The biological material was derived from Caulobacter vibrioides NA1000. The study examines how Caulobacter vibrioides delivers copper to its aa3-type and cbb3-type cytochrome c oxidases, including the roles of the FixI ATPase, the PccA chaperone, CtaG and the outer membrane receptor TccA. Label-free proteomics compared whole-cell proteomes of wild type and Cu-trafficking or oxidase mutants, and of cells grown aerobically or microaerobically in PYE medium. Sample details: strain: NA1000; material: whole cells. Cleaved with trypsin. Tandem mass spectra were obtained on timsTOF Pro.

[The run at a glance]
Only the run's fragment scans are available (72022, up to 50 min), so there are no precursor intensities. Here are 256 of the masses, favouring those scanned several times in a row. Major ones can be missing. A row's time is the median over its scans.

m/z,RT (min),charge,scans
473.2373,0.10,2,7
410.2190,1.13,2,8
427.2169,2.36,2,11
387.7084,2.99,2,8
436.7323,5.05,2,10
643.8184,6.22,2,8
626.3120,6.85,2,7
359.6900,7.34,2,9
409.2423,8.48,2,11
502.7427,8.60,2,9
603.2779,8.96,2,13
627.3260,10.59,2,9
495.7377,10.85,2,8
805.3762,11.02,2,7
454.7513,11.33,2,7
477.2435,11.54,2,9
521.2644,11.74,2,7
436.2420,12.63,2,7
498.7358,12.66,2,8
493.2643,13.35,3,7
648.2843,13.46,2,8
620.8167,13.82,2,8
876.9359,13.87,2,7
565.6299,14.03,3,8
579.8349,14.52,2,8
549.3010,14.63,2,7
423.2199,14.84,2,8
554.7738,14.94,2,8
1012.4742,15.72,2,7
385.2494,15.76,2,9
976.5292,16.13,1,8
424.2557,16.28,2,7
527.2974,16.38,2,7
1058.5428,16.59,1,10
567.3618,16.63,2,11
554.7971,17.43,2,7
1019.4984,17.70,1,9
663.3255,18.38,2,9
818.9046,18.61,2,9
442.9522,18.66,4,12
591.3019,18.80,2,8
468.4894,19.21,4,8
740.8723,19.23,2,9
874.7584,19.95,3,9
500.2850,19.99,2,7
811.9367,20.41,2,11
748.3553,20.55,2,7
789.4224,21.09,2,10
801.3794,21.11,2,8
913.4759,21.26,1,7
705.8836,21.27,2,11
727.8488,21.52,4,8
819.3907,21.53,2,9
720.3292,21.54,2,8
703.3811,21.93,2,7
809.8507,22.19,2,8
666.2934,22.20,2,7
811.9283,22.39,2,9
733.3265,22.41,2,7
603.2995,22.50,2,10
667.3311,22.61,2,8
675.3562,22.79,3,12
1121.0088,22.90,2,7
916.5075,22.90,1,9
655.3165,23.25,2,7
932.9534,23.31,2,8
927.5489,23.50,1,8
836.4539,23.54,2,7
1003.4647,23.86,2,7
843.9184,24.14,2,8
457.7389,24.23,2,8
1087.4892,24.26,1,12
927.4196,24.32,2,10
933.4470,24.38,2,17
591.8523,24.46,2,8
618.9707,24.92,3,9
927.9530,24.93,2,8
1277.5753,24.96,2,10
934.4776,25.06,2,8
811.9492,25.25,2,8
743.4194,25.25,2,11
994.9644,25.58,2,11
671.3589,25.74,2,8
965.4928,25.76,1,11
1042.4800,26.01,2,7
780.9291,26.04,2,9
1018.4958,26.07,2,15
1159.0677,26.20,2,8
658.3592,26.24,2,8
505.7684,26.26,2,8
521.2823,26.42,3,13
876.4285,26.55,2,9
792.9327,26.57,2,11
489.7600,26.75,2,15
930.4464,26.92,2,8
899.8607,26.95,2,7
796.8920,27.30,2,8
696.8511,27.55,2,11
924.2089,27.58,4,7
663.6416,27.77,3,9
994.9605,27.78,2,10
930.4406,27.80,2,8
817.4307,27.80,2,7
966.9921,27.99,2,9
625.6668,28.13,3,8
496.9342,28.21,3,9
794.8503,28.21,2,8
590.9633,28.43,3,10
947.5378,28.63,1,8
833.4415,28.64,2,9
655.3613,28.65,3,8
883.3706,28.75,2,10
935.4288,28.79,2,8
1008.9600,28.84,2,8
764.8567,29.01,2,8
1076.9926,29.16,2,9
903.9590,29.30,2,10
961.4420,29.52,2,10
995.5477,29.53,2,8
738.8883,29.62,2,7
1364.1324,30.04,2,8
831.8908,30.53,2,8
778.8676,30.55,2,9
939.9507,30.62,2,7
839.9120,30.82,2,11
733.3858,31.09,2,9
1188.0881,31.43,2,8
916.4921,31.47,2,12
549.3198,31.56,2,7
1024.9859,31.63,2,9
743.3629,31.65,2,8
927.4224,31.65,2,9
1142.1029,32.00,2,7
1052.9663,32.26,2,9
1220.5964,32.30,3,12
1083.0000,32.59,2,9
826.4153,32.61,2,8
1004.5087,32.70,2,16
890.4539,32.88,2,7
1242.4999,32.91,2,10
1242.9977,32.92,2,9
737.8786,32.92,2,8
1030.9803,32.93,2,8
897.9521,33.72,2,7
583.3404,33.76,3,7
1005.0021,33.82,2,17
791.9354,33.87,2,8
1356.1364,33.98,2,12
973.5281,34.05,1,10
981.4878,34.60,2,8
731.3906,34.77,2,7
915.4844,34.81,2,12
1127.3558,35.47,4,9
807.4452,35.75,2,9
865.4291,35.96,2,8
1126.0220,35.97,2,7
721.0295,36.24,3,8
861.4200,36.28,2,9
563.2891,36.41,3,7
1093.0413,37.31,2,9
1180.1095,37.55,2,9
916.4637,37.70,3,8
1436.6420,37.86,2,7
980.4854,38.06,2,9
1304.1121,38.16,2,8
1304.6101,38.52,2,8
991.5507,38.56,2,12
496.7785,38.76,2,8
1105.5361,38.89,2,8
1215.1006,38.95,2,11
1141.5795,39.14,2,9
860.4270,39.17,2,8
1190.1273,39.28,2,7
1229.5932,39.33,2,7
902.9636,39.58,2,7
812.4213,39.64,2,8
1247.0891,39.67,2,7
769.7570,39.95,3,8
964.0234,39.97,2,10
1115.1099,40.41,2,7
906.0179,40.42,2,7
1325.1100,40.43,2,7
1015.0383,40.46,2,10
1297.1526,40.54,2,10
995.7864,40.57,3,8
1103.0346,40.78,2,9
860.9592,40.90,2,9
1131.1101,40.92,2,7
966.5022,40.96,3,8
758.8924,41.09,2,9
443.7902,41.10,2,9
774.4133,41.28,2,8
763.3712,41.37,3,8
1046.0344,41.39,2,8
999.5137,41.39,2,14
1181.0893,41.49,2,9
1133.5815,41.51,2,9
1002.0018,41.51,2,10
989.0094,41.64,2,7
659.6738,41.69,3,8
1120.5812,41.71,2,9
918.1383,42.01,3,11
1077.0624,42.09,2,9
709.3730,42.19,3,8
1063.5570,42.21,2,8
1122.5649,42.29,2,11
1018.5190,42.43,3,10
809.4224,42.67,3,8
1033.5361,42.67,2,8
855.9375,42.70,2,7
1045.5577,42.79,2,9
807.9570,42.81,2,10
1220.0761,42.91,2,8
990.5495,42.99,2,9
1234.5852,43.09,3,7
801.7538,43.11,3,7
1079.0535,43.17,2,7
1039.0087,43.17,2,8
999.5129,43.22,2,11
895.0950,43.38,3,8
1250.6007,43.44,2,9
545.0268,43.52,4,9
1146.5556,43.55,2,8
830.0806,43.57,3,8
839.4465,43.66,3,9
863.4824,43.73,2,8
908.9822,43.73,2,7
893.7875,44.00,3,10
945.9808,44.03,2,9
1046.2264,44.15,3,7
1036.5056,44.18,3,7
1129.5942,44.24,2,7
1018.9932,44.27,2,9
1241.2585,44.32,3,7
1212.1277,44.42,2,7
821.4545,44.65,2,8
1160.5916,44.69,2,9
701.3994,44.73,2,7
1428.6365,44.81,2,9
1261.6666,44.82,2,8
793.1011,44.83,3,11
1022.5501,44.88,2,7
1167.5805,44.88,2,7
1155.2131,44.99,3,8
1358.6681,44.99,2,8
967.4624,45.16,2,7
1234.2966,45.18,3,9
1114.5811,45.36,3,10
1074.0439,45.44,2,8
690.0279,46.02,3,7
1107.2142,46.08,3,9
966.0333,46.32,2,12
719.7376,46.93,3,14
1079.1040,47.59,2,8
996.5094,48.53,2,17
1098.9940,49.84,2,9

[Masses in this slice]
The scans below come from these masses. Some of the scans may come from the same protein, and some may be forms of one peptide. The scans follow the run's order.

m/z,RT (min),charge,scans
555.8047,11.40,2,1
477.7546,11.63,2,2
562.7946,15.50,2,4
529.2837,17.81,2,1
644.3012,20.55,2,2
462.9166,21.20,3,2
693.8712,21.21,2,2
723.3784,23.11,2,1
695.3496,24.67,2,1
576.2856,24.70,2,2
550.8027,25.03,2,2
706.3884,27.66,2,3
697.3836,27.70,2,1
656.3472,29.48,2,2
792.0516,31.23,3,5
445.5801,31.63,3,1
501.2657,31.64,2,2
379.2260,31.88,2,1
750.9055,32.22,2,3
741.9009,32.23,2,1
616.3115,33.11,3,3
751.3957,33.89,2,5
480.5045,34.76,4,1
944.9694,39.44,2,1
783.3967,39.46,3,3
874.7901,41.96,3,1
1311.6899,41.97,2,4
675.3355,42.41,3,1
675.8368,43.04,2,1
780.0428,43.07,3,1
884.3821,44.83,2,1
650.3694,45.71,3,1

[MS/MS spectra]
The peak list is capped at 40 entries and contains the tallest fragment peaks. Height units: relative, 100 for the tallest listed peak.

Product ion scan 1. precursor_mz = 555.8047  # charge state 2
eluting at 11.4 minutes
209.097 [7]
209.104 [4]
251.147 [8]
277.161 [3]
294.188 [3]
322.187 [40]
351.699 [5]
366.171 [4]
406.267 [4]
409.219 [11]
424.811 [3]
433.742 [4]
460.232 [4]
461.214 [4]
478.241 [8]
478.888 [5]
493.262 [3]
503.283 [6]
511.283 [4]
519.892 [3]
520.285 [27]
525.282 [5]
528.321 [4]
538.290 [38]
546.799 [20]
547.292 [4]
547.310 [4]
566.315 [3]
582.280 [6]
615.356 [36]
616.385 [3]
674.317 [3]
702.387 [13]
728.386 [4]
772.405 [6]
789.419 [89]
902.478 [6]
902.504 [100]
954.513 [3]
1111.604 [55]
Fragment ions: y5 = 615.36, y6 +S = 702.39, y6(2+) = 351.70, y7 +S = 789.42, y8 +L = 902.50, y9(2+) +H = 520.29, b2 +AH = 209.10, b3 +L = 322.19, b4 +S = 409.22, y9-H2O(2+) = 511.28, b5-H2O = 478.24, b9-NH3(2+) = 460.23, precursor-H2O(2+) = 546.80, precursor-NH3(2+) = 547.29
Putative peptide: AHLSSPNTKR
Certainty: confident, 99%
Competing matches: none
Source protein: Aminopeptidase (CCNA_02933, A0A0H3CBT6)

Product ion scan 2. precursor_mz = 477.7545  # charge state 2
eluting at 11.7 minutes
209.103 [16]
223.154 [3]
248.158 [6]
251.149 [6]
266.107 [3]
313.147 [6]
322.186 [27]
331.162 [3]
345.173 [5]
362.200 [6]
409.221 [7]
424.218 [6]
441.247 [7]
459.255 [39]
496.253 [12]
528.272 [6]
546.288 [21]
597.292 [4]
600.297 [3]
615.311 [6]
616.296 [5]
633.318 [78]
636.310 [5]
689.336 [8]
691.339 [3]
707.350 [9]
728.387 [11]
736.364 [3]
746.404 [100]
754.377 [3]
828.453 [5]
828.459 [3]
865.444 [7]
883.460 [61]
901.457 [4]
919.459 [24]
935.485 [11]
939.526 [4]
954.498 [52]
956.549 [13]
Against scan 1, this peptide measures about 156.10 Da lighter. Shared peaks include scan 1's b2, b3 and b4. Shifted by that mass: scan 1's y5 to 459.26 (y4 here), y6 to 546.29 (y5 here), y7 to 633.32 (y6 here), y8 to 746.40 (y7 here).
Fragment ions: y2 +TK = 248.16, y3 +N = 362.20, y4 +P = 459.26, y5 +S = 546.29, y6 +S = 633.32, y7 +L = 746.40, y8 +H = 883.46, b2 +AH = 209.10, b3 +L = 322.19, b4 +S = 409.22, b5 +S = 496.25, b7 +PN = 707.35, y3-NH3 = 345.17, y4-H2O = 441.25, y5-H2O = 528.27, y6-H2O = 615.31, y6-NH3 = 616.30, y7-H2O = 728.39, y8-H2O = 865.44, b7-H2O = 689.34, precursor = 954.50, int. HL-CO = 223.15, int. HL = 251.15, int. PNT = 313.15
Putative peptide: AHLSSPNTK
Certainty: confident, 99%
Competing matches: none
Source protein: Aminopeptidase (CCNA_02933, A0A0H3CBT6)

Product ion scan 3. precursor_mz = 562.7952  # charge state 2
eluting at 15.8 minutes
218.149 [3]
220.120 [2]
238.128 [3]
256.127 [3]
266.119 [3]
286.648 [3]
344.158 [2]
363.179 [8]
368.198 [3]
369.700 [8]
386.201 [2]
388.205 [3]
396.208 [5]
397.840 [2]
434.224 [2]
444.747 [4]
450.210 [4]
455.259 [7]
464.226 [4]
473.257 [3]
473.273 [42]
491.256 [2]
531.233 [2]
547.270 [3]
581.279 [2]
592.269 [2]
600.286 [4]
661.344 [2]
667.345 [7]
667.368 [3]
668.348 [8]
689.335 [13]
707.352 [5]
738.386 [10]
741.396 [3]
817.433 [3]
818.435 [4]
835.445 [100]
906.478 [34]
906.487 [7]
Fragment ions: y2 +AK = 218.15, y5 +PSA = 473.27, y7 +GH = 667.35, y8 +A = 738.39, y8(2+) = 369.70, y9 +P = 835.45, y10 +A = 906.48, y5-H2O = 455.26, y9-H2O = 817.43, int. PSA = 256.13, int. PAGH = 363.18
Putative peptide: AFAPAGHPSAAK
Certainty: confident, 99%
Competing matches: none
Source protein: Aminopeptidase (CCNA_02933, A0A0H3CBT6)

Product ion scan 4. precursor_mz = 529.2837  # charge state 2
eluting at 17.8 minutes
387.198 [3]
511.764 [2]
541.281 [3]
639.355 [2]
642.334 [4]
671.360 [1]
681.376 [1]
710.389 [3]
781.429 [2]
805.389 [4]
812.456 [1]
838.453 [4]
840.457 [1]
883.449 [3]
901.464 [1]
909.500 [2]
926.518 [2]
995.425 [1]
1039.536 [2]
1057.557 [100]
Fragment ions: y3 +PDR = 387.20, y9 = 926.52, b7 = 671.36, b9 +PD = 883.45, y5-NH3 = 639.36, y6-NH3 = 710.39, y7-NH3 = 781.43, y8-NH3 = 838.45, y9-NH3 = 909.50, precursor = 1057.56
Putative peptide: MAGAALRPDR
Certainty: probable, 90%
Competing matches: none
Source protein: 2'-5' RNA ligase family protein (CCNA_01713, A0A0H3C8S8)

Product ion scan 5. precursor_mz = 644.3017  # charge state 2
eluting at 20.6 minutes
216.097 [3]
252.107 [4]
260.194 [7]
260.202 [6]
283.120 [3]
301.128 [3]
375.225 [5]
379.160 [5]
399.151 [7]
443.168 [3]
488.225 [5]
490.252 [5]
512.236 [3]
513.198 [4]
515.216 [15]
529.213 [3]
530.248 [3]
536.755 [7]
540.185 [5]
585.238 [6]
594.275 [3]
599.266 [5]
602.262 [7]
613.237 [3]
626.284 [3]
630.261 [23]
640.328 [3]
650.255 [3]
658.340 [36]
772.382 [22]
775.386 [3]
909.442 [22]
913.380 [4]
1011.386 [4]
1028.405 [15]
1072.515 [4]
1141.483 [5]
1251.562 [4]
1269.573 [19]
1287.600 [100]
Fragment ions: y2 +LK = 260.19, y3 +D = 375.23, y4 +D = 490.25, y6 +PA = 658.34, y7 +N = 772.38, y8 +H = 909.44, y9 +Y = 1072.52, y9(2+) = 536.76, b2 +TN = 216.10, b3 +Y = 379.16, b5 +HN = 630.26, b8 +PAD = 913.38, b9 +D = 1028.41, b10 +L = 1141.48, y6-H2O = 640.33, b5-NH3 = 613.24, b9-NH3 = 1011.39, precursor = 1287.60, int. HN = 252.11, int. YH = 301.13, int. PADD = 399.15, int. PADDL = 512.24, int. NYHN = 529.21
Putative peptide: TNYHNPADDLK
Certainty: confident, 99%
Competing matches: none
Source protein: Aminopeptidase (CCNA_02933, A0A0H3CBT6)

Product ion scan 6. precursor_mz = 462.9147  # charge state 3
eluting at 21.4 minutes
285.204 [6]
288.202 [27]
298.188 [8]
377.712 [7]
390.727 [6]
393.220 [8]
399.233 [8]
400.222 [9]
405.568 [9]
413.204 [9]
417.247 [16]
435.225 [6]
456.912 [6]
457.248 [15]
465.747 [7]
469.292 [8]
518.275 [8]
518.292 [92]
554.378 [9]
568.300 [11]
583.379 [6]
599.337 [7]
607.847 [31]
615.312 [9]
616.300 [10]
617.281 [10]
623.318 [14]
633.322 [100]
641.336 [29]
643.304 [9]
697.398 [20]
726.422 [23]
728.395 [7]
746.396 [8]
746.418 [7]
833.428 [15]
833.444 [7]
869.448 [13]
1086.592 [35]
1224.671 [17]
Fragment ions: y2 +LR = 288.20, y3 +E = 417.25, y4 +T = 518.29, y5 +D = 633.32, y6 +L = 746.40, y7 +S = 833.44, y8(2+) +P = 465.75, y9 +R = 1086.59, y10(2+) +K = 607.85, y10(3+) = 405.57, b4 = 457.25, b6 +PS = 641.34, b7(2+) +L = 377.71, b8 +D = 869.45, b8(2+) = 435.23, y3-H2O = 399.23, y3-NH3 = 400.22, y5-H2O = 615.31, y5-NH3 = 616.30, y6-H2O = 728.40, y10-NH3(2+) = 599.34, b6-H2O = 623.32, precursor-H2O(3+) = 456.91, int. KR = 285.20, int. PSLD = 413.20
Putative peptide: GDKRPSLDTELR
Certainty: confident, 99%
Competing matches: none
Source protein: histidine kinase (CCNA_00623, A0A0H3C466)

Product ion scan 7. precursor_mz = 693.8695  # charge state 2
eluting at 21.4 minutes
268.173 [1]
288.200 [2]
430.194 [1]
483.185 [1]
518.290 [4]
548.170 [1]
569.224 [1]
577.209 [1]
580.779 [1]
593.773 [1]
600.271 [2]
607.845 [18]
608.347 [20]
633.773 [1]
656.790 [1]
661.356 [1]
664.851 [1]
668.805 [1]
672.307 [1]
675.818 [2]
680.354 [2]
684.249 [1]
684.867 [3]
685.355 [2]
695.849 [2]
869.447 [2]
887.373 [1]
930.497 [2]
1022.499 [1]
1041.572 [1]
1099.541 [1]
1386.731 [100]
The same neutral mass as scan 6, in a different charge state and at about the same time. The peaks in common include that scan's b8, y2, y4 and y10(2+).
Fragment ions: y2 +LR = 288.20, y4 +TE = 518.29, y8 = 930.50, y10(2+) +KR = 607.85, b8 = 869.45, b10 +TE = 1099.54, precursor-H2O(2+) = 684.87, precursor-NH3(2+) = 685.36, precursor = 1386.73, y10(2+)+i = 608.35
Putative peptide: GDKRPSLDTELR
Certainty: probable, 90%
Competing matches: none
Source protein: histidine kinase (CCNA_00623, A0A0H3C466)

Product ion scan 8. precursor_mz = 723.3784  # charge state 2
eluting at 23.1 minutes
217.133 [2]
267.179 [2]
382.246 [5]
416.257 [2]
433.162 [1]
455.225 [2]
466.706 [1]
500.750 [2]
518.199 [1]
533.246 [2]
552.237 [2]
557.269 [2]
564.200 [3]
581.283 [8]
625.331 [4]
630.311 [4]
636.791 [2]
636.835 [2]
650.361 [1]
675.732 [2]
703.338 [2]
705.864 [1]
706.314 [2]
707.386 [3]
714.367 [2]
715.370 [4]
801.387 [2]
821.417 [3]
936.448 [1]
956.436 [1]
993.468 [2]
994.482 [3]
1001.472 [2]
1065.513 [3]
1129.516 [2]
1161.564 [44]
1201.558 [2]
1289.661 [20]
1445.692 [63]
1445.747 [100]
Fragment ions: y3 +LQR = 416.26, y5 +SF = 650.36, y6 +G = 707.39, y7 +N = 821.42, y8 +D = 936.45, y9 +G = 993.47, y11 +PA = 1161.56, y11(2+) = 581.28, y12 +K = 1289.66, b4 = 382.25, b7 +AGD = 625.33, b3-H2O = 267.18, precursor-H2O(2+) = 714.37, precursor = 1445.75
Putative peptide: GVKPAGDNGSFLQR
Certainty: confident, 99%
Competing matches: none
Source protein: Aminopeptidase (CCNA_02933, A0A0H3CBT6)

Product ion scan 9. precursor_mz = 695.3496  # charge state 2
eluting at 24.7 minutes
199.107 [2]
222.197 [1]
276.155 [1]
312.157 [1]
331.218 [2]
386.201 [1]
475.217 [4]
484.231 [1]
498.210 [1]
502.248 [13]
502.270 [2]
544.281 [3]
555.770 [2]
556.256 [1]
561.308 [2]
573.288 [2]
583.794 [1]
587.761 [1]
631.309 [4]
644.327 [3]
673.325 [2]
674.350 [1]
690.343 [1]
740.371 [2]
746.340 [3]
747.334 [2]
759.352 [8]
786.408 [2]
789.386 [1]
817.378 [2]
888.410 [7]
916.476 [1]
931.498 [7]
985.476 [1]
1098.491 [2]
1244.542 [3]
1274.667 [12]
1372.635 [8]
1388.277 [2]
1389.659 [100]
Fragment ions: y2 +RR = 331.22, y4 +TE = 561.31, y5 +E = 690.34, y7 +QI = 931.50, y10 +ITE = 1274.67, y4-NH3 = 544.28, y5-NH3 = 673.33, y6-NH3 = 786.41, b3-H2O = 312.16
Putative peptide: DITEQIETERR
Certainty: probable, 90%
Competing matches: none
Source protein: histidine kinase (CCNA_00623, A0A0H3C466)

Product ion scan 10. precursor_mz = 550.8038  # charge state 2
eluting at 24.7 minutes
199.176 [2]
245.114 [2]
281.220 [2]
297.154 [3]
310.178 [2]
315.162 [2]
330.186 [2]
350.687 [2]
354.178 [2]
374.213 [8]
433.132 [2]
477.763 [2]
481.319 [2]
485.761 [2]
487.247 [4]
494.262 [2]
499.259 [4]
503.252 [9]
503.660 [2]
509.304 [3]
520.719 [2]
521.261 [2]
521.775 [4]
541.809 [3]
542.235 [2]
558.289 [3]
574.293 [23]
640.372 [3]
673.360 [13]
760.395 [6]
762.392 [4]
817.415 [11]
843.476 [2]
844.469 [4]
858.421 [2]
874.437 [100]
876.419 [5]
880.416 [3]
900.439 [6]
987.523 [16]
Fragment ions: y4 = 374.21, y5 +E = 503.25, y6 +A = 574.29, y7 +V = 673.36, y8 +S = 760.40, y9 +G = 817.42, y10 +G = 874.44, y11 +I = 987.52, y11(2+) = 494.26, b6-H2O = 509.30
Putative peptide: IIGGSVAEAAGR
Certainty: confident, 99%
Competing matches: none
Source protein: histidine kinase (CCNA_00623, A0A0H3C466)

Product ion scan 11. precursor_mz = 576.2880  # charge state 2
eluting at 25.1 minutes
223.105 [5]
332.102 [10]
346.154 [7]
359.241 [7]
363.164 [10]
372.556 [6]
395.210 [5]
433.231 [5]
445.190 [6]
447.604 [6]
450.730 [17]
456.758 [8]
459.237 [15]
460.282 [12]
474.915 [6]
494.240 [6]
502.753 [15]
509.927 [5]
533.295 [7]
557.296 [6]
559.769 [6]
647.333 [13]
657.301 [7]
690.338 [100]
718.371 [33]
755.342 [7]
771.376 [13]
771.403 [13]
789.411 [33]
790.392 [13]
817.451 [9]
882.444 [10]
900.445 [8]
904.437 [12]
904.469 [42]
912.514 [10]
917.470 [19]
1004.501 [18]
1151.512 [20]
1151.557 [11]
Fragment ions: y3 +IAR = 359.24, y4 +T = 460.28, y6 +DD = 690.34, y7 +V = 789.41, y7(2+) = 395.21, y8 +Q = 917.47, y8(2+) = 459.24, y9 +S = 1004.50, y9(2+) = 502.75, b3 +FSQ = 363.16, y5-H2O = 557.30, y7-H2O = 771.40, y8-NH3 = 900.45, y8-NH3(2+) = 450.73, y9-NH3(2+) = 494.24, int. DDTI = 445.19
Putative peptide: FSQVDDTIAR
Certainty: confident, 99%
Competing matches: none
Source protein: histidine kinase (CCNA_00623, A0A0H3C466)

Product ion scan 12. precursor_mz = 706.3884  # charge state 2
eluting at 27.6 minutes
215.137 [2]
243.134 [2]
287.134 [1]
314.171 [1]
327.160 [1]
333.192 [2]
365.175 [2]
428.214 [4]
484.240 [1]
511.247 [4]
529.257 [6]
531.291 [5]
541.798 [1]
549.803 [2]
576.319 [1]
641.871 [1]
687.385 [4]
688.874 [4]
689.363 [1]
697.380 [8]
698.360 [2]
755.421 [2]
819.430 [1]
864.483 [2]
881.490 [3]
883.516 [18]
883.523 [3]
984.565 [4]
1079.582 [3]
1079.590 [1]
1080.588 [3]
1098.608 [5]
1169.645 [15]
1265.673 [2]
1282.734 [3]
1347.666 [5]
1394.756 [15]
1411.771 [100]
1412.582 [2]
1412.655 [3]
Fragment ions: y2 +WK = 333.19, y4 +PT = 531.29, y5 +R = 687.39, y7 +PV = 883.52, y8 +T = 984.57, y9 +N = 1098.61, y9(2+) = 549.80, y10 +A = 1169.65, y11 +L = 1282.73, y11(2+) = 641.87, b2 +EL = 243.13, b3 +A = 314.17, b4 +N = 428.21, b5 +T = 529.26, b8 +PVR = 881.49, b10 +PT = 1079.58, b11 +W = 1265.67, y9-H2O = 1080.59, y10-H2O(2+) = 576.32, b5-H2O = 511.25, a2 = 215.14, precursor-H2O(2+) = 697.38, precursor = 1411.77, int. ANT = 287.13
Putative peptide: ELANTPVRPTWK
Certainty: confident, 99%
Competing matches: none
Source protein: Aminopeptidase (CCNA_02933, A0A0H3CBT6)

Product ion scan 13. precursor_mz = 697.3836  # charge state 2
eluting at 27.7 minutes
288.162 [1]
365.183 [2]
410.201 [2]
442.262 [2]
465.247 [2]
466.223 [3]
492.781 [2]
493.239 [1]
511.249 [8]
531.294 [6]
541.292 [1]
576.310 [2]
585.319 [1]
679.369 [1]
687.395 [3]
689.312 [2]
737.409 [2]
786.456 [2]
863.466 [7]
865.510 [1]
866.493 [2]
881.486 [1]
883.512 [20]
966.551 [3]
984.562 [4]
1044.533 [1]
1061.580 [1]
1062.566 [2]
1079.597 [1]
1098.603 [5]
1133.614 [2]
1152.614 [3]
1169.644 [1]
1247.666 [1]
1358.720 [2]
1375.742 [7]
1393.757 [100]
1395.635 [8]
Against scan 12, the neutral mass is about 18.01 Da lighter. Shared peaks include scan 12's y4, y5, y7, y8, y9 and y10. Moved by the same mass: that scan's b4 to 410.20, b5 to 511.25, b8 to 863.47, b10 to 1061.58, b11 to 1247.67.
Fragment ions: y4 = 531.29, y5 +R = 687.40, y6 +V = 786.46, y7 +P = 883.51, y7(2+) = 442.26, y8 +T = 984.56, y8(2+) = 492.78, y9 +N = 1098.60, y10 +A = 1169.64, y10(2+) = 585.32, b4 = 410.20, b5 +T = 511.25, b8 +PVR = 863.47, b10 +PT = 1061.58, b11 +W = 1247.67, y7-H2O = 865.51, y7-NH3 = 866.49, y8-H2O = 966.55, y9-NH3(2+) = 541.29, y10-NH3 = 1152.61, y10-H2O(2+) = 576.31, b5-H2O = 493.24, b10-NH3 = 1044.53, precursor = 1393.76, int. PVRPTW = 737.41
Putative peptide: (pyro)-ELANTPVRPTWK
Certainty: likely, 75%
Competing matches: something else (unlikely, 25%)
Source protein: Aminopeptidase (CCNA_02933, A0A0H3CBT6), if the peptide is right

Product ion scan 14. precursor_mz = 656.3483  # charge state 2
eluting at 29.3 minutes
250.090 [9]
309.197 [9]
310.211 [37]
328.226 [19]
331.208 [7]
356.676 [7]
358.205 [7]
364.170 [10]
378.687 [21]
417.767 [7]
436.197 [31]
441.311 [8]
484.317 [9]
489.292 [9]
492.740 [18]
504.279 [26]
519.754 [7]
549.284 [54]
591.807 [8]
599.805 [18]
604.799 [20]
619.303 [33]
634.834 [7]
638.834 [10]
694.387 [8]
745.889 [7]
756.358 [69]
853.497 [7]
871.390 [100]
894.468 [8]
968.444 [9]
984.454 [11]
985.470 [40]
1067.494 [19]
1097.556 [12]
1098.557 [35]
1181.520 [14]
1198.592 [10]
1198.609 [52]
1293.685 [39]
Fragment ions: -
Putative peptide: not identified

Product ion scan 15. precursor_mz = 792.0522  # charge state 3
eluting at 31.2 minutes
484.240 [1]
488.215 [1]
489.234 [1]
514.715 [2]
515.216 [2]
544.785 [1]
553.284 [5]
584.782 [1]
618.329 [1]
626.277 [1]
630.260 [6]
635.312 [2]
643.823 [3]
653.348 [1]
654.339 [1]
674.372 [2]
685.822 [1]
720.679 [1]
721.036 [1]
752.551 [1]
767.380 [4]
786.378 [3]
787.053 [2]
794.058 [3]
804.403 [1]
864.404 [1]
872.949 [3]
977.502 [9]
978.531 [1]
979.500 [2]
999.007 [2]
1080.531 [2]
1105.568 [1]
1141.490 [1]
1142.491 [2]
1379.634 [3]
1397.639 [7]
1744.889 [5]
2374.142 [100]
Compared with scan 5, the neutral mass is about 1086.55 Da heavier. Recurring here: that scan's b5 and b10. Shifted by that mass: that scan's y6 to 1744.89 (y16 here).
Fragment ions: y7 = 767.38, y9 +PI = 977.50, y10 +Q = 1105.57, y10(2+) = 553.28, y16 = 1744.89, y16(2+) = 872.95, b5 = 630.26, b9(2+) = 514.72, b10 +L = 1141.49, b12 +KQ = 1397.64, b14(2+) +PI = 804.40, y6-NH3 = 635.31, b12-H2O = 1379.63, precursor-NH3(3+) = 786.38, precursor = 2374.14, int. PIDY = 489.23, b10+i = 1142.49
Putative peptide: TNYHNPADDLKQPIDYTAAAR
Certainty: probable, 90%
Competing matches: none
Source protein: Aminopeptidase (CCNA_02933, A0A0H3CBT6)

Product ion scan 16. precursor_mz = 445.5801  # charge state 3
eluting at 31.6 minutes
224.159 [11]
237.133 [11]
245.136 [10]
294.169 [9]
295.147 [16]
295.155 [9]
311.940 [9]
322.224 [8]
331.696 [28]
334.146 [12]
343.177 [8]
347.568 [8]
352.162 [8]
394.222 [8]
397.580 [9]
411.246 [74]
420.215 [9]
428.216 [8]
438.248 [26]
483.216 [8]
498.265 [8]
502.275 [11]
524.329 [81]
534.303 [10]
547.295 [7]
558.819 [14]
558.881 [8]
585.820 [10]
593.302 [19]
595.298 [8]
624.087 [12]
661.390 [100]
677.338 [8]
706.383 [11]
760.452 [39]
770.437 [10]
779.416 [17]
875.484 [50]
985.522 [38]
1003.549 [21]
Fragment ions: y3 +VHR = 411.25, y4 +I = 524.33, y5 +H = 661.39, y6 +V = 760.45, y7 +D = 875.48, y7(2+) = 438.25, y8 +Q = 1003.55, y8(2+) = 502.28, y9(2+) +L = 558.82, y2-H2O = 294.17, y2-NH3 = 295.15, y3-NH3 = 394.22, y8-H2O = 985.52, y10-NH3(2+) = 585.82, int. VH = 237.13, int. DVH = 352.16, int. ALQD = 428.22
Putative peptide: FALQDVHIVHR
Certainty: confident, 99%
Competing matches: none
Source protein: Molybdopterin synthase catalytic subunit (moaE, Q9AC50)

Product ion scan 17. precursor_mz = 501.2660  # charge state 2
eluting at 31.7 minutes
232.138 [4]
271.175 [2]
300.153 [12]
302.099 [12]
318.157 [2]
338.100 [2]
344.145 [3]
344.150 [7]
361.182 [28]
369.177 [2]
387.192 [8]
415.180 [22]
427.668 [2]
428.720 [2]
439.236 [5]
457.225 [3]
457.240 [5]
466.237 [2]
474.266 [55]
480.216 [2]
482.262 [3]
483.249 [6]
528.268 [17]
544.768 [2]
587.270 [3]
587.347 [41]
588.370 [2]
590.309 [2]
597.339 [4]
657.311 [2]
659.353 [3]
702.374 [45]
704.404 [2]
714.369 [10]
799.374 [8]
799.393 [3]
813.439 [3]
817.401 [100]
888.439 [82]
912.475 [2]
Fragment ions: y2 +GR = 232.14, y3 +E = 361.18, y4 +L = 474.27, y5 +L = 587.35, y6 +D = 702.37, y7 +D = 817.40, y8 +A = 888.44, b3 +LAD = 300.15, b4 +D = 415.18, b5 +L = 528.27, y3-NH3 = 344.15, y4-NH3 = 457.24, y7-H2O = 799.39, int. ADD = 302.10, int. DDL = 344.15, int. DDLL = 457.23
Putative peptide: LADDLLEGR
Certainty: confident, 99%
Competing matches: none
Source protein: Aminopeptidase (CCNA_02933, A0A0H3CBT6)

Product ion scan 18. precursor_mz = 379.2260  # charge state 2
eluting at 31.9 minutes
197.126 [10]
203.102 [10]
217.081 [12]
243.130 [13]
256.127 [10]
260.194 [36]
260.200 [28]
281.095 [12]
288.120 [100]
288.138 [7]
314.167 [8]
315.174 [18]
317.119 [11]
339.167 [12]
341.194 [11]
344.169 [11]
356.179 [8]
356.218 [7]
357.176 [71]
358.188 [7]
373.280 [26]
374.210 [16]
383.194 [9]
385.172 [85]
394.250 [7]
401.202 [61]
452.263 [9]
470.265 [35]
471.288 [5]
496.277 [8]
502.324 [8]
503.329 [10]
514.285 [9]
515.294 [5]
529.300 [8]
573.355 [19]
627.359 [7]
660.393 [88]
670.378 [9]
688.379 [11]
Fragment ions: y2 +IK = 260.19, y3 +I = 373.28, y4 +E = 502.32, y5 +A = 573.36, y6 +S = 660.39, b3 +PSA = 256.13, b4 +E = 385.17, a4 = 357.18, int. SAE = 288.12, int. EII = 356.22, int. SAEI = 401.20
Putative peptide: PSAEIIK
Certainty: probable, 95%
Competing matches: none
Source protein: Aminopeptidase (CCNA_02933, A0A0H3CBT6)

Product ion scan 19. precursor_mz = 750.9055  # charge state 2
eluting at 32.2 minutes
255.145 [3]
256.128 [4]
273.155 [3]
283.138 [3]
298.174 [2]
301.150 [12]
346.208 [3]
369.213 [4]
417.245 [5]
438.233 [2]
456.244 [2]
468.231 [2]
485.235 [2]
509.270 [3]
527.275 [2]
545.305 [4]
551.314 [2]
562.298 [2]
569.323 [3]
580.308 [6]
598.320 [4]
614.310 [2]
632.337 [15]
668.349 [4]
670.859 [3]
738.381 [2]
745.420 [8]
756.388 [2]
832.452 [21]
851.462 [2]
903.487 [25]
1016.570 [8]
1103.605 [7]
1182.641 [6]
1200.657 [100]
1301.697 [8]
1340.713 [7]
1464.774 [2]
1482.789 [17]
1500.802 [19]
Fragment ions: y4 = 346.21, y5 +A = 417.25, y6 +Q = 545.31, y7 +S = 632.34, y8 +L = 745.42, y9 +S = 832.45, y10 +A = 903.49, y11 +L = 1016.57, y12 +S = 1103.61, y13 +P = 1200.66, y14 +T = 1301.70, b4 = 301.15, b6 +PS = 485.24, b7 +L = 598.32, b9 +AS = 756.39, y13-H2O = 1182.64, y15-H2O = 1340.71, y15-H2O(2+) = 670.86, b4-H2O = 283.14, b7-H2O = 580.31, b9-H2O = 738.38, b10-H2O = 851.46, a4 = 273.16, precursor = 1500.80, int. GTP = 256.13, int. PSL = 298.17, int. PSLA = 369.21, int. PSLAS = 456.24
Putative peptide: AAGTPSLASLSQAGAAK
Certainty: confident, 99%
Competing matches: none
Source protein: Aminopeptidase (CCNA_02933, A0A0H3CBT6)

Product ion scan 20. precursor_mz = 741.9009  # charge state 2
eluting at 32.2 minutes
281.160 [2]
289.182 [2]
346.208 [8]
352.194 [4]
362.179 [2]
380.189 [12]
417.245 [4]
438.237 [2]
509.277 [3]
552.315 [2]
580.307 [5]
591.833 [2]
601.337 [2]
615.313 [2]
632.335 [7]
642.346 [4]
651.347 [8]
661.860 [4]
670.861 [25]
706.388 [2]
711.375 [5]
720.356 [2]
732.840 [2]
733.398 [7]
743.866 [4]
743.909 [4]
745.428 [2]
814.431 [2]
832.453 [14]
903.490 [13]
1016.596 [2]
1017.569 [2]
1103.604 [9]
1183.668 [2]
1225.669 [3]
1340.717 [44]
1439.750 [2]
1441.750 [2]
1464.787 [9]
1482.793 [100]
Against scan 19, the neutral mass is about 18.01 Da lighter. Shared peaks include scan 19's y4, y5, y7, y8, y9, y10 and y12. Moved by the same mass: that scan's b7 to 580.31.
Fragment ions: y3 +AAK = 289.18, y4 +G = 346.21, y5 +A = 417.25, y7 +SQ = 632.34, y8 +L = 745.43, y9 +S = 832.45, y10 +A = 903.49, y12 +SL = 1103.60, y14(2+) +T(-h2o)P = 642.35, y15 +G = 1340.72, y15(2+) = 670.86, y16(2+) +A = 706.39, b5 = 380.19, b7 +SL = 580.31, b8 +A = 651.35, y7-NH3 = 615.31, y9-H2O = 814.43, y13-H2O(2+) = 591.83, y15-H2O(2+) = 661.86, b5-H2O = 362.18, b9-H2O = 720.36, a7 = 552.32, precursor = 1482.79
Putative peptide: AAGT(-h2o)PSLASLSQAGAAK
Certainty: likely, 75%
Competing matches: something else (unlikely, 25%)
Source protein: Aminopeptidase (CCNA_02933, A0A0H3CBT6), if the peptide is right

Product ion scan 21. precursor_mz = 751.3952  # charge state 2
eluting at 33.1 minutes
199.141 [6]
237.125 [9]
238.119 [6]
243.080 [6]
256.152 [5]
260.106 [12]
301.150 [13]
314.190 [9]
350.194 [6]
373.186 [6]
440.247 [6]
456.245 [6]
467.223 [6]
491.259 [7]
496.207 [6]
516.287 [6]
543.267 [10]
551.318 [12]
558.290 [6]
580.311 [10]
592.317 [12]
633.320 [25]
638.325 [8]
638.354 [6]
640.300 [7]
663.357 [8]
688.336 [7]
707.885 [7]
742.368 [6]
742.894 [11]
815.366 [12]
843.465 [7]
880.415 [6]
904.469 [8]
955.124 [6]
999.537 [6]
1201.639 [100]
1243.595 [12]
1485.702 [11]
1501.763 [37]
Fragment ions: y7 = 633.32, y10 +ASL = 904.47, y13 +PSL = 1201.64, b4 = 301.15, y11-H2O = 999.54, y13-H2O(2+) = 592.32, b6-H2O = 467.22, b7-H2O = 580.31, precursor-NH3(2+) = 742.89, int. PSLAS = 456.25
Putative peptide: AAGTPSLASLSQ(deam)AGAAK
Certainty: possible, 40%
Competing matches: something else (possible, 60%)
Source protein: Aminopeptidase (CCNA_02933, A0A0H3CBT6), if the peptide is right

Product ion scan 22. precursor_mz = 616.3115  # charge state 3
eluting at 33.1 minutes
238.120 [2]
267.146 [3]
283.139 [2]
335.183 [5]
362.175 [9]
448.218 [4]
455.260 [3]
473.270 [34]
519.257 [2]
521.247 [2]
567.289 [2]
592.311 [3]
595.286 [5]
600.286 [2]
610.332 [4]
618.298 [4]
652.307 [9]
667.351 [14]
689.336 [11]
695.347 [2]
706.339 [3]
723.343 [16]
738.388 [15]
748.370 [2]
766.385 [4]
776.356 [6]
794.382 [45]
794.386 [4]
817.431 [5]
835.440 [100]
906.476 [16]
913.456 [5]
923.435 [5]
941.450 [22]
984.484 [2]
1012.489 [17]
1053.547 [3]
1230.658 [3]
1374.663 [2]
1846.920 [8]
Compared with scan 3, the neutral mass is about 722.34 Da heavier. The peaks in common include scan 3's y5, y7, y8, y9 and y10.
Fragment ions: y5 = 473.27, y6 +H = 610.33, y7 +G = 667.35, y8 +A = 738.39, y9 +P = 835.44, y10 +A = 906.48, y11 +F = 1053.55, b4 = 448.22, b5 +F = 595.29, b6 +G = 652.31, b7 +A = 723.34, b7(2+) = 362.18, b8 +A = 794.38, b9 +F = 941.45, b10 +A = 1012.49, b14 = 1374.66, y5-H2O = 455.26, y9-H2O = 817.43, b3-H2O = 283.14, b9-H2O = 923.44, a5 = 567.29, a7 = 695.35, a8 = 766.39, a9 = 913.46, precursor = 1846.92
Putative peptide: KGDFFGAAFAPAGHPSAAK
Certainty: confident, 99%
Competing matches: none
Source protein: Aminopeptidase (CCNA_02933, A0A0H3CBT6)

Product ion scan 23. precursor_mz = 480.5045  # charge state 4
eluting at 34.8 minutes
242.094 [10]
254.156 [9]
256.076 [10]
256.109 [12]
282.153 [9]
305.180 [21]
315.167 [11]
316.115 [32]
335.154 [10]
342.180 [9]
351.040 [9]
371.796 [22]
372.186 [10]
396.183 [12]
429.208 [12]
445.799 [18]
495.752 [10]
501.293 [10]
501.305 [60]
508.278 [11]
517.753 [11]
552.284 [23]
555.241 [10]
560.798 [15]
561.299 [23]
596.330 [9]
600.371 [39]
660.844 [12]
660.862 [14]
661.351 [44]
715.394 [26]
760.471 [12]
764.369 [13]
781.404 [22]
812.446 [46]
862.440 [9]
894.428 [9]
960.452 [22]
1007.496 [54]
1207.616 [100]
Fragment ions: y6 = 781.40, y8 +PE = 1007.50, y9(2+) +L = 560.80, y10 +S = 1207.62, y11(2+) +L = 660.86, y3-NH3 = 342.18, y6-NH3 = 764.37, y9-NH3(2+) = 552.28, int. ADE = 316.12
Putative peptide: AVADEILSLPEHERPSR
Certainty: probable, 90%
Competing matches: none
Source protein: Phosphoglycerate mutase (CCNA_02044, A0A0H3CAZ1)

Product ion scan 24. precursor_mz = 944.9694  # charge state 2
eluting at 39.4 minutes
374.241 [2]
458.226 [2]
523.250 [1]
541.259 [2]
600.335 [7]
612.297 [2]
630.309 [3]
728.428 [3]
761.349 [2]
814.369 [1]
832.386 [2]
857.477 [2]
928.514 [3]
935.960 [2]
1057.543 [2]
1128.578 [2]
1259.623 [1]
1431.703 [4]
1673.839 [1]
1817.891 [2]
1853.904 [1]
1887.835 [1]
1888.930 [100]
Fragment ions: y4 = 374.24, y6 +PE = 600.34, y7 +K = 728.43, y8 +E = 857.48, y9 +A = 928.51, y10 +E = 1057.54, y11 +A = 1128.58, y12 +M = 1259.62, y14 +TA = 1431.70, y16 +LE = 1673.84, y18 +GS = 1817.89, b5 = 458.23, b7 +TA = 630.31, b8 +M = 761.35, b9 +A = 832.39, b6-H2O = 541.26, b7-H2O = 612.30, b9-H2O = 814.37, precursor-H2O(2+) = 935.96, precursor = 1888.93
Putative peptide: AGSLETAMAEAEKPEGAVK
Certainty: confident, 99%
Competing matches: none
Source protein: Aminopeptidase (CCNA_02933, A0A0H3CBT6)

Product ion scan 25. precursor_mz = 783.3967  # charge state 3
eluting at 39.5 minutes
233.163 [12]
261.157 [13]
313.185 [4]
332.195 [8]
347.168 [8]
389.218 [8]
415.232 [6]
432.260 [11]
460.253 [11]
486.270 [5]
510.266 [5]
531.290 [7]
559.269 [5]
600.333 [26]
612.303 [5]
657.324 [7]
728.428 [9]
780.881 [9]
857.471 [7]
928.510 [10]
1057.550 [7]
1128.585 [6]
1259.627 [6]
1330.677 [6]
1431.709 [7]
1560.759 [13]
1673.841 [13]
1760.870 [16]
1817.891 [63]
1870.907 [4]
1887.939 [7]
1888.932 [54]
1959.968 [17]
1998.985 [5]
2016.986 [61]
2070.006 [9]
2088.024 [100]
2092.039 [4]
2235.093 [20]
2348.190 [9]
Against scan 24, this peptide measures about 459.24 Da heavier. Shared peaks include that scan's y8, y9, y10, y11, y12, y14, y16 and y18.
Fragment ions: y6 = 600.33, y7 +K = 728.43, y8 +E = 857.47, y9 +A = 928.51, y10 +E = 1057.55, y11 +A = 1128.59, y12 +M = 1259.63, y14 +TA = 1431.71, y15 +E = 1560.76, y15(2+) = 780.88, y16 +L = 1673.84, y17 +S = 1760.87, y18 +G = 1817.89, y19 +A = 1888.93, y20 +A = 1959.97, y21 +G = 2016.99, y22 +A = 2088.02, y23 +F = 2235.09, b2 +LF = 261.16, b3 +A = 332.20, b4 +G = 389.22, b5 +A = 460.25, b6 +A = 531.29, y19-H2O = 1870.91, y21-H2O = 1998.99, y22-H2O = 2070.01, a2 = 233.16, a5 = 432.26, precursor = 2348.19, int. FAGA = 347.17
Putative peptide: LFAGAAGSLETAMAEAEKPEGAVK
Certainty: confident, 99%
Competing matches: none
Source protein: Aminopeptidase (CCNA_02933, A0A0H3CBT6)

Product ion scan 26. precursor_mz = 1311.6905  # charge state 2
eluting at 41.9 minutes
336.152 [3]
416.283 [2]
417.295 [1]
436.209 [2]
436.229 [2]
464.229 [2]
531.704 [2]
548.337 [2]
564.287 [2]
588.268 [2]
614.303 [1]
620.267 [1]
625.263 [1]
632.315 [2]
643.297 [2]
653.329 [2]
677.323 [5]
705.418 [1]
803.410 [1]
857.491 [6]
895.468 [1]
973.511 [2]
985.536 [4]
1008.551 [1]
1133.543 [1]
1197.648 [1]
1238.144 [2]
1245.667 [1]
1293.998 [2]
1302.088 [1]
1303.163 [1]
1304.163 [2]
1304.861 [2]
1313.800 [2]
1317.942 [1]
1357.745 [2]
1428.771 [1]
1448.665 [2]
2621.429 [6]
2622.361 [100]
Fragment ions: y4 = 416.28, y9 = 857.49, y10 +Q = 985.54, y14 = 1357.75, y20(2+) = 973.51, b6 = 677.32, precursor-NH3(2+) = 1303.16
Putative peptide: QTAYVNPYTGAVLGTTQPGGVMGVIK
Certainty: possible, 60%
Competing matches: something else (possible, 40%)
Source protein: PiuB-related membrane protein (CCNA_03616, A0A0H3CDU1), if the peptide is right

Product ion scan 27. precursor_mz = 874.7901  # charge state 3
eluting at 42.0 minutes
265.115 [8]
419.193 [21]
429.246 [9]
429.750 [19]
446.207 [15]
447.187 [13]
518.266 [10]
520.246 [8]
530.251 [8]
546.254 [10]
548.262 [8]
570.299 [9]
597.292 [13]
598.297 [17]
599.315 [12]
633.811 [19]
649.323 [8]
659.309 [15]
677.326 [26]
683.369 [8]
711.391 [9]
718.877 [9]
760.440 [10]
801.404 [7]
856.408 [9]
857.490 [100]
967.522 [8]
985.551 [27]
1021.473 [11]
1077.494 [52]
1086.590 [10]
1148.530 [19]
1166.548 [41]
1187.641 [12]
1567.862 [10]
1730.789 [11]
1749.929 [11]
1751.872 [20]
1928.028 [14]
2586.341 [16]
Fragment ions: y8 = 760.44, y9 +P = 857.49, y9(2+) = 429.25, y10 +Q = 985.55, y11 +T = 1086.59, y12 +T = 1187.64, b6 = 677.33, b11 = 1166.55, y17-NH3 = 1567.86, y20-H2O = 1928.03, b4-H2O = 446.21, b4-NH3 = 447.19, b5-NH3 = 546.25, b6-H2O = 659.31, b9-NH3 = 1021.47, b10-H2O = 1077.49, b11-H2O = 1148.53, int. PYTG = 419.19
Putative peptide: QTAYVNPYTGAVLGTTQPGGVMGVIK
Certainty: probable, 90%
Competing matches: none
Source protein: PiuB-related membrane protein (CCNA_03616, A0A0H3CDU1)

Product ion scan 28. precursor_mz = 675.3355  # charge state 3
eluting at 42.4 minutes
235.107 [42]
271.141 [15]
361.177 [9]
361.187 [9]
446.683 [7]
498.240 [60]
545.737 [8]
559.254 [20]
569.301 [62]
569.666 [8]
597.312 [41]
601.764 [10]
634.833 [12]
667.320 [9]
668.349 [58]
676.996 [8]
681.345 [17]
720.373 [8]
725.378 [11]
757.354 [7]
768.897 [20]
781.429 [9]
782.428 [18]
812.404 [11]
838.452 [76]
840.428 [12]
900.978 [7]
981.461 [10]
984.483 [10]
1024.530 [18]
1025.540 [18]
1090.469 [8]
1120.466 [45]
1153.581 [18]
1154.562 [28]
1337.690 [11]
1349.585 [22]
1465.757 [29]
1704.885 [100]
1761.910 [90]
Fragment ions: y3 +EGR = 361.19, y4 +H = 498.24, y5 +V = 597.31, y6 +A = 668.35, y7 +I = 781.43, y8 +G = 838.45, y9 +W = 1024.53, y10 +E = 1153.58, y12 +AI = 1337.69, y13 +Q = 1465.76, y14(2+) +A = 768.90, y16 +PA = 1704.89, y17 +G = 1761.91, b6 = 559.25, a2 = 235.11, int. AAQ = 271.14, y9+i = 1025.54
Putative peptide: DFGPAAQAIEWGIAVHEGR
Certainty: confident, 99%
Competing matches: none
Source protein: PiuB-related membrane protein (CCNA_03616, A0A0H3CDU1)

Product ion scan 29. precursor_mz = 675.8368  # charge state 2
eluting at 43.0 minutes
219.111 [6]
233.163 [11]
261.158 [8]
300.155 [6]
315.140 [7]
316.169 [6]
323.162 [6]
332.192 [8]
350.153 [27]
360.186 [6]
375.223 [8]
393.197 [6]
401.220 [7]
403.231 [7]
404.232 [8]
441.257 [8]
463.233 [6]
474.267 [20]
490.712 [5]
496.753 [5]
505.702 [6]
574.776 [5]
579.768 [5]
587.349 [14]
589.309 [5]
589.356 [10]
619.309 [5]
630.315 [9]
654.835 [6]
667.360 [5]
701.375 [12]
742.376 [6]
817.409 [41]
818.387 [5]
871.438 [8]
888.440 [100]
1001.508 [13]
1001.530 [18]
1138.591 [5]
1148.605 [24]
Relative to scan 17, this peptide measures about 349.14 Da heavier. Shared peaks include that scan's y4, y5, y7 and y8.
Fragment ions: y4 = 474.27, y5 +L = 587.35, y7 +DD = 817.41, y8 +A = 888.44, y9 +L = 1001.53, y10 +F = 1148.61, b3 +MAF = 350.15, b4 +L = 463.23, int. AF = 219.11, int. FL-CO = 233.16, int. FL = 261.16, int. LAD = 300.16, int. AFLA = 403.23
Putative peptide: MAFLADDLLEGR
Certainty: confident, 99%
Competing matches: none
Source protein: Aminopeptidase (CCNA_02933, A0A0H3CBT6)

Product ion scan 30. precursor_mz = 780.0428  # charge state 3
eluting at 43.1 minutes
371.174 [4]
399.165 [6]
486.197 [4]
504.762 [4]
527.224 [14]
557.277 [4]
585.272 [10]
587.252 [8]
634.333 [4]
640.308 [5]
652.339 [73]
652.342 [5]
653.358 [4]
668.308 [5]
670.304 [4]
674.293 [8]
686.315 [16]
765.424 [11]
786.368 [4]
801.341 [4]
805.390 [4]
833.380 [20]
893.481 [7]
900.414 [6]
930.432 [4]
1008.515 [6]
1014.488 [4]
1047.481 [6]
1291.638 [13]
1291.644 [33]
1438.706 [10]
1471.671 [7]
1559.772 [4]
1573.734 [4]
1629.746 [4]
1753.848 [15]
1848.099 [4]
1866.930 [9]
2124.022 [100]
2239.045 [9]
Fragment ions: y6 = 652.34, y7 +I = 765.42, y8 +Q = 893.48, y9 +D = 1008.52, y9(2+) = 504.76, y11 +PW = 1291.64, y12 +F = 1438.71, y15 +SEV = 1753.85, y16 +L = 1866.93, y18 +PC(cam) = 2124.02, y19 +D = 2239.05, b5 = 585.27, b7 +SE = 801.34, b8 +V = 900.41, b9 +F = 1047.48, y6-H2O = 634.33, a5 = 557.28, int. PC(cam)L = 371.17, int. PWD = 399.17, int. PWDQ = 527.22, int. PC(cam)LSE = 587.25, int. PWDQI = 640.31, int. PC(cam)LSEV = 686.32
Putative peptide: VDPC(cam)LSEVFPWDQIPAAHEK
Certainty: confident, 99%
Competing matches: none
Source protein: Alcohol dehydrogenase (CCNA_03181, A0A0H3CCH1)

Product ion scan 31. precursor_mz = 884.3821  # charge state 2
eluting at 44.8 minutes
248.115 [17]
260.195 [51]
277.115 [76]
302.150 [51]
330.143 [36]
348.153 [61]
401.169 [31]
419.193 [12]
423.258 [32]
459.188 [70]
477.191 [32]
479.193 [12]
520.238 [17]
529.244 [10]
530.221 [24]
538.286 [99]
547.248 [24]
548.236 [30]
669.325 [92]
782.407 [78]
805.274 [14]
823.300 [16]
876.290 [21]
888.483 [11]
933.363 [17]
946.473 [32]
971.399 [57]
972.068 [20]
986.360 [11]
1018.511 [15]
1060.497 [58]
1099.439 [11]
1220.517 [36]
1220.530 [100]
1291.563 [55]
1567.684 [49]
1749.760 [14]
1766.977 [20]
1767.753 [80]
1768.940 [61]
Fragment ions: y2 +LK = 260.20, y3 +Y = 423.26, y4 +D = 538.29, y5 +M = 669.33, y6 +L = 782.41, y8 +DY = 1060.50, y9 +C(cam) = 1220.53, y10 +A = 1291.56, y12 +FE = 1567.68, b3 +EAF = 348.15, b4 +E = 477.19, b5 +A = 548.24, b7 +C(cam)D = 823.30, b8 +Y = 986.36, b9 +L = 1099.44, b3-H2O = 330.14, b4-H2O = 459.19, b5-H2O = 530.22, b7-H2O = 805.27, a5 = 520.24, precursor = 1767.75, int. FE = 277.12, int. AFEA = 419.19
Putative peptide: EAFEAC(cam)DYLMDYLK
Certainty: confident, 99%
Competing matches: none
Source protein: Molybdopterin synthase catalytic subunit (moaE, Q9AC50)

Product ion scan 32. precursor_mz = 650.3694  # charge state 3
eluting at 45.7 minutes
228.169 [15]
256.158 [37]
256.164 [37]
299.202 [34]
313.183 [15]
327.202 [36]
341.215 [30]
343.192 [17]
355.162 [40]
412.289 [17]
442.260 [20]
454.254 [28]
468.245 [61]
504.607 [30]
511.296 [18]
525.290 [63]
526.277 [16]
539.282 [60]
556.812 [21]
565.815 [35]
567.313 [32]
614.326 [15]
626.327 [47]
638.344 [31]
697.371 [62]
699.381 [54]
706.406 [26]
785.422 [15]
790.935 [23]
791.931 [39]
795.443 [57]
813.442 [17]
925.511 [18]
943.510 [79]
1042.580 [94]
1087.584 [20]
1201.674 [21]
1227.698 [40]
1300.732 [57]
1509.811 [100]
Fragment ions: y4 = 454.25, y5 +A = 525.29, y6 +T = 626.33, y7 +A = 697.37, y9 +FV = 943.51, y10 +V = 1042.58, y15 = 1509.81, y16(2+) +A = 790.94, y19(2+) +GVI = 925.51, b3 +VGV = 256.16, a3 = 228.17, int. GVIA = 341.22, int. APGE = 355.16, int. PGEAI = 468.25, int. PGEAIV = 567.31
Putative peptide: VGVIAPGEAIVFVATAAAHR
Certainty: confident, 99%
Competing matches: none
Source protein: Molybdopterin synthase catalytic subunit (moaE, Q9AC50)

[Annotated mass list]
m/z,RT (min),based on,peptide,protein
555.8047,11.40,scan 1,AHLSSPNTKR,Aminopeptidase (A0A0H3CBT6)
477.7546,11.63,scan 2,AHLSSPNTK,Aminopeptidase (A0A0H3CBT6)
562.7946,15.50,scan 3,AFAPAGHPSAAK,Aminopeptidase (A0A0H3CBT6)
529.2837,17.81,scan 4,MAGAALRPDR,2'-5' RNA ligase family protein (A0A0H3C8S8)
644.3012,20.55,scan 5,TNYHNPADDLK,Aminopeptidase (A0A0H3CBT6)
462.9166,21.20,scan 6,GDKRPSLDTELR,histidine kinase (A0A0H3C466)
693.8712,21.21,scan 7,GDKRPSLDTELR,histidine kinase (A0A0H3C466)
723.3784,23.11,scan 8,GVKPAGDNGSFLQR,Aminopeptidase (A0A0H3CBT6)
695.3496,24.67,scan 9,DITEQIETERR,histidine kinase (A0A0H3C466)
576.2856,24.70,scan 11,FSQVDDTIAR,histidine kinase (A0A0H3C466)
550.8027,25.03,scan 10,IIGGSVAEAAGR,histidine kinase (A0A0H3C466)
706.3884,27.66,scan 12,ELANTPVRPTWK,Aminopeptidase (A0A0H3CBT6)
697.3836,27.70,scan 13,(pyro)-ELANTPVRPTWK (uncertain),"Aminopeptidase (A0A0H3CBT6), if the peptide is right"
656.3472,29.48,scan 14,unknown,-
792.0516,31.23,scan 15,TNYHNPADDLKQPIDYTAAAR,Aminopeptidase (A0A0H3CBT6)
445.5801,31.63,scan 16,FALQDVHIVHR,moaE
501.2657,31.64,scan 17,LADDLLEGR,Aminopeptidase (A0A0H3CBT6)
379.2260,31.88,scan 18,PSAEIIK,Aminopeptidase (A0A0H3CBT6)
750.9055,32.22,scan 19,AAGTPSLASLSQAGAAK,Aminopeptidase (A0A0H3CBT6)
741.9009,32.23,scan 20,AAGT(-h2o)PSLASLSQAGAAK (uncertain),"Aminopeptidase (A0A0H3CBT6), if the peptide is right"
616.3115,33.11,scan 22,KGDFFGAAFAPAGHPSAAK,Aminopeptidase (A0A0H3CBT6)
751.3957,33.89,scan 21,AAGTPSLASLSQ(deam)AGAAK (only a guess),"Aminopeptidase (A0A0H3CBT6), if the peptide is right"
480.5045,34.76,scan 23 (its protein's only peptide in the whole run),AVADEILSLPEHERPSR,Phosphoglycerate mutase (A0A0H3CAZ1) (rests on one peptide)
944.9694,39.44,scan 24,AGSLETAMAEAEKPEGAVK,Aminopeptidase (A0A0H3CBT6)
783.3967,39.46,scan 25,LFAGAAGSLETAMAEAEKPEGAVK,Aminopeptidase (A0A0H3CBT6)
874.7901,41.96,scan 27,QTAYVNPYTGAVLGTTQPGGVMGVIK,PiuB-related membrane protein (A0A0H3CDU1)
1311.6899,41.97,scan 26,QTAYVNPYTGAVLGTTQPGGVMGVIK (uncertain),"PiuB-related membrane protein (A0A0H3CDU1), if the peptide is right"
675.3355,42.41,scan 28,DFGPAAQAIEWGIAVHEGR,PiuB-related membrane protein (A0A0H3CDU1)
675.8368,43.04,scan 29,MAFLADDLLEGR,Aminopeptidase (A0A0H3CBT6)
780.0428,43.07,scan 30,VDPC(cam)LSEVFPWDQIPAAHEK,Alcohol dehydrogenase (A0A0H3CCH1)
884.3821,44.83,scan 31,EAFEAC(cam)DYLMDYLK,moaE
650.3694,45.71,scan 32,VGVIAPGEAIVFVATAAAHR,moaE

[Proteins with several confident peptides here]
- Scans 1, 2, 3, 5, 8, 12, 15, 17, 18, 19, 22, 24, 25 and 29: 14 peptides of Aminopeptidase (CCNA_02933, A0A0H3CBT6). These scans cover residues 51-57, 60-71, 93-106, 198-207, 257-297, 510-530 and 541-571 of its 571 residues. Scans 13, 20 and 21 may belong here too.
- Scans 6, 7, 9, 10 and 11: 4 peptides of histidine kinase (CCNA_00623, A0A0H3C466). These scans cover residues 123-134, 203-213, 301-312 and 543-552 of its 735 residues.
- Scans 16, 31 and 32: 3 peptides of Molybdopterin synthase catalytic subunit (moaE, Q9AC50). These scans cover residues 70-100 and 102-115 of its 150 residues.
- Scans 27 and 28: 2 peptides of PiuB-related membrane protein (CCNA_03616, A0A0H3CDU1). These scans cover residues 110-135 and 356-374 of its 470 residues. Scan 26 may belong here too.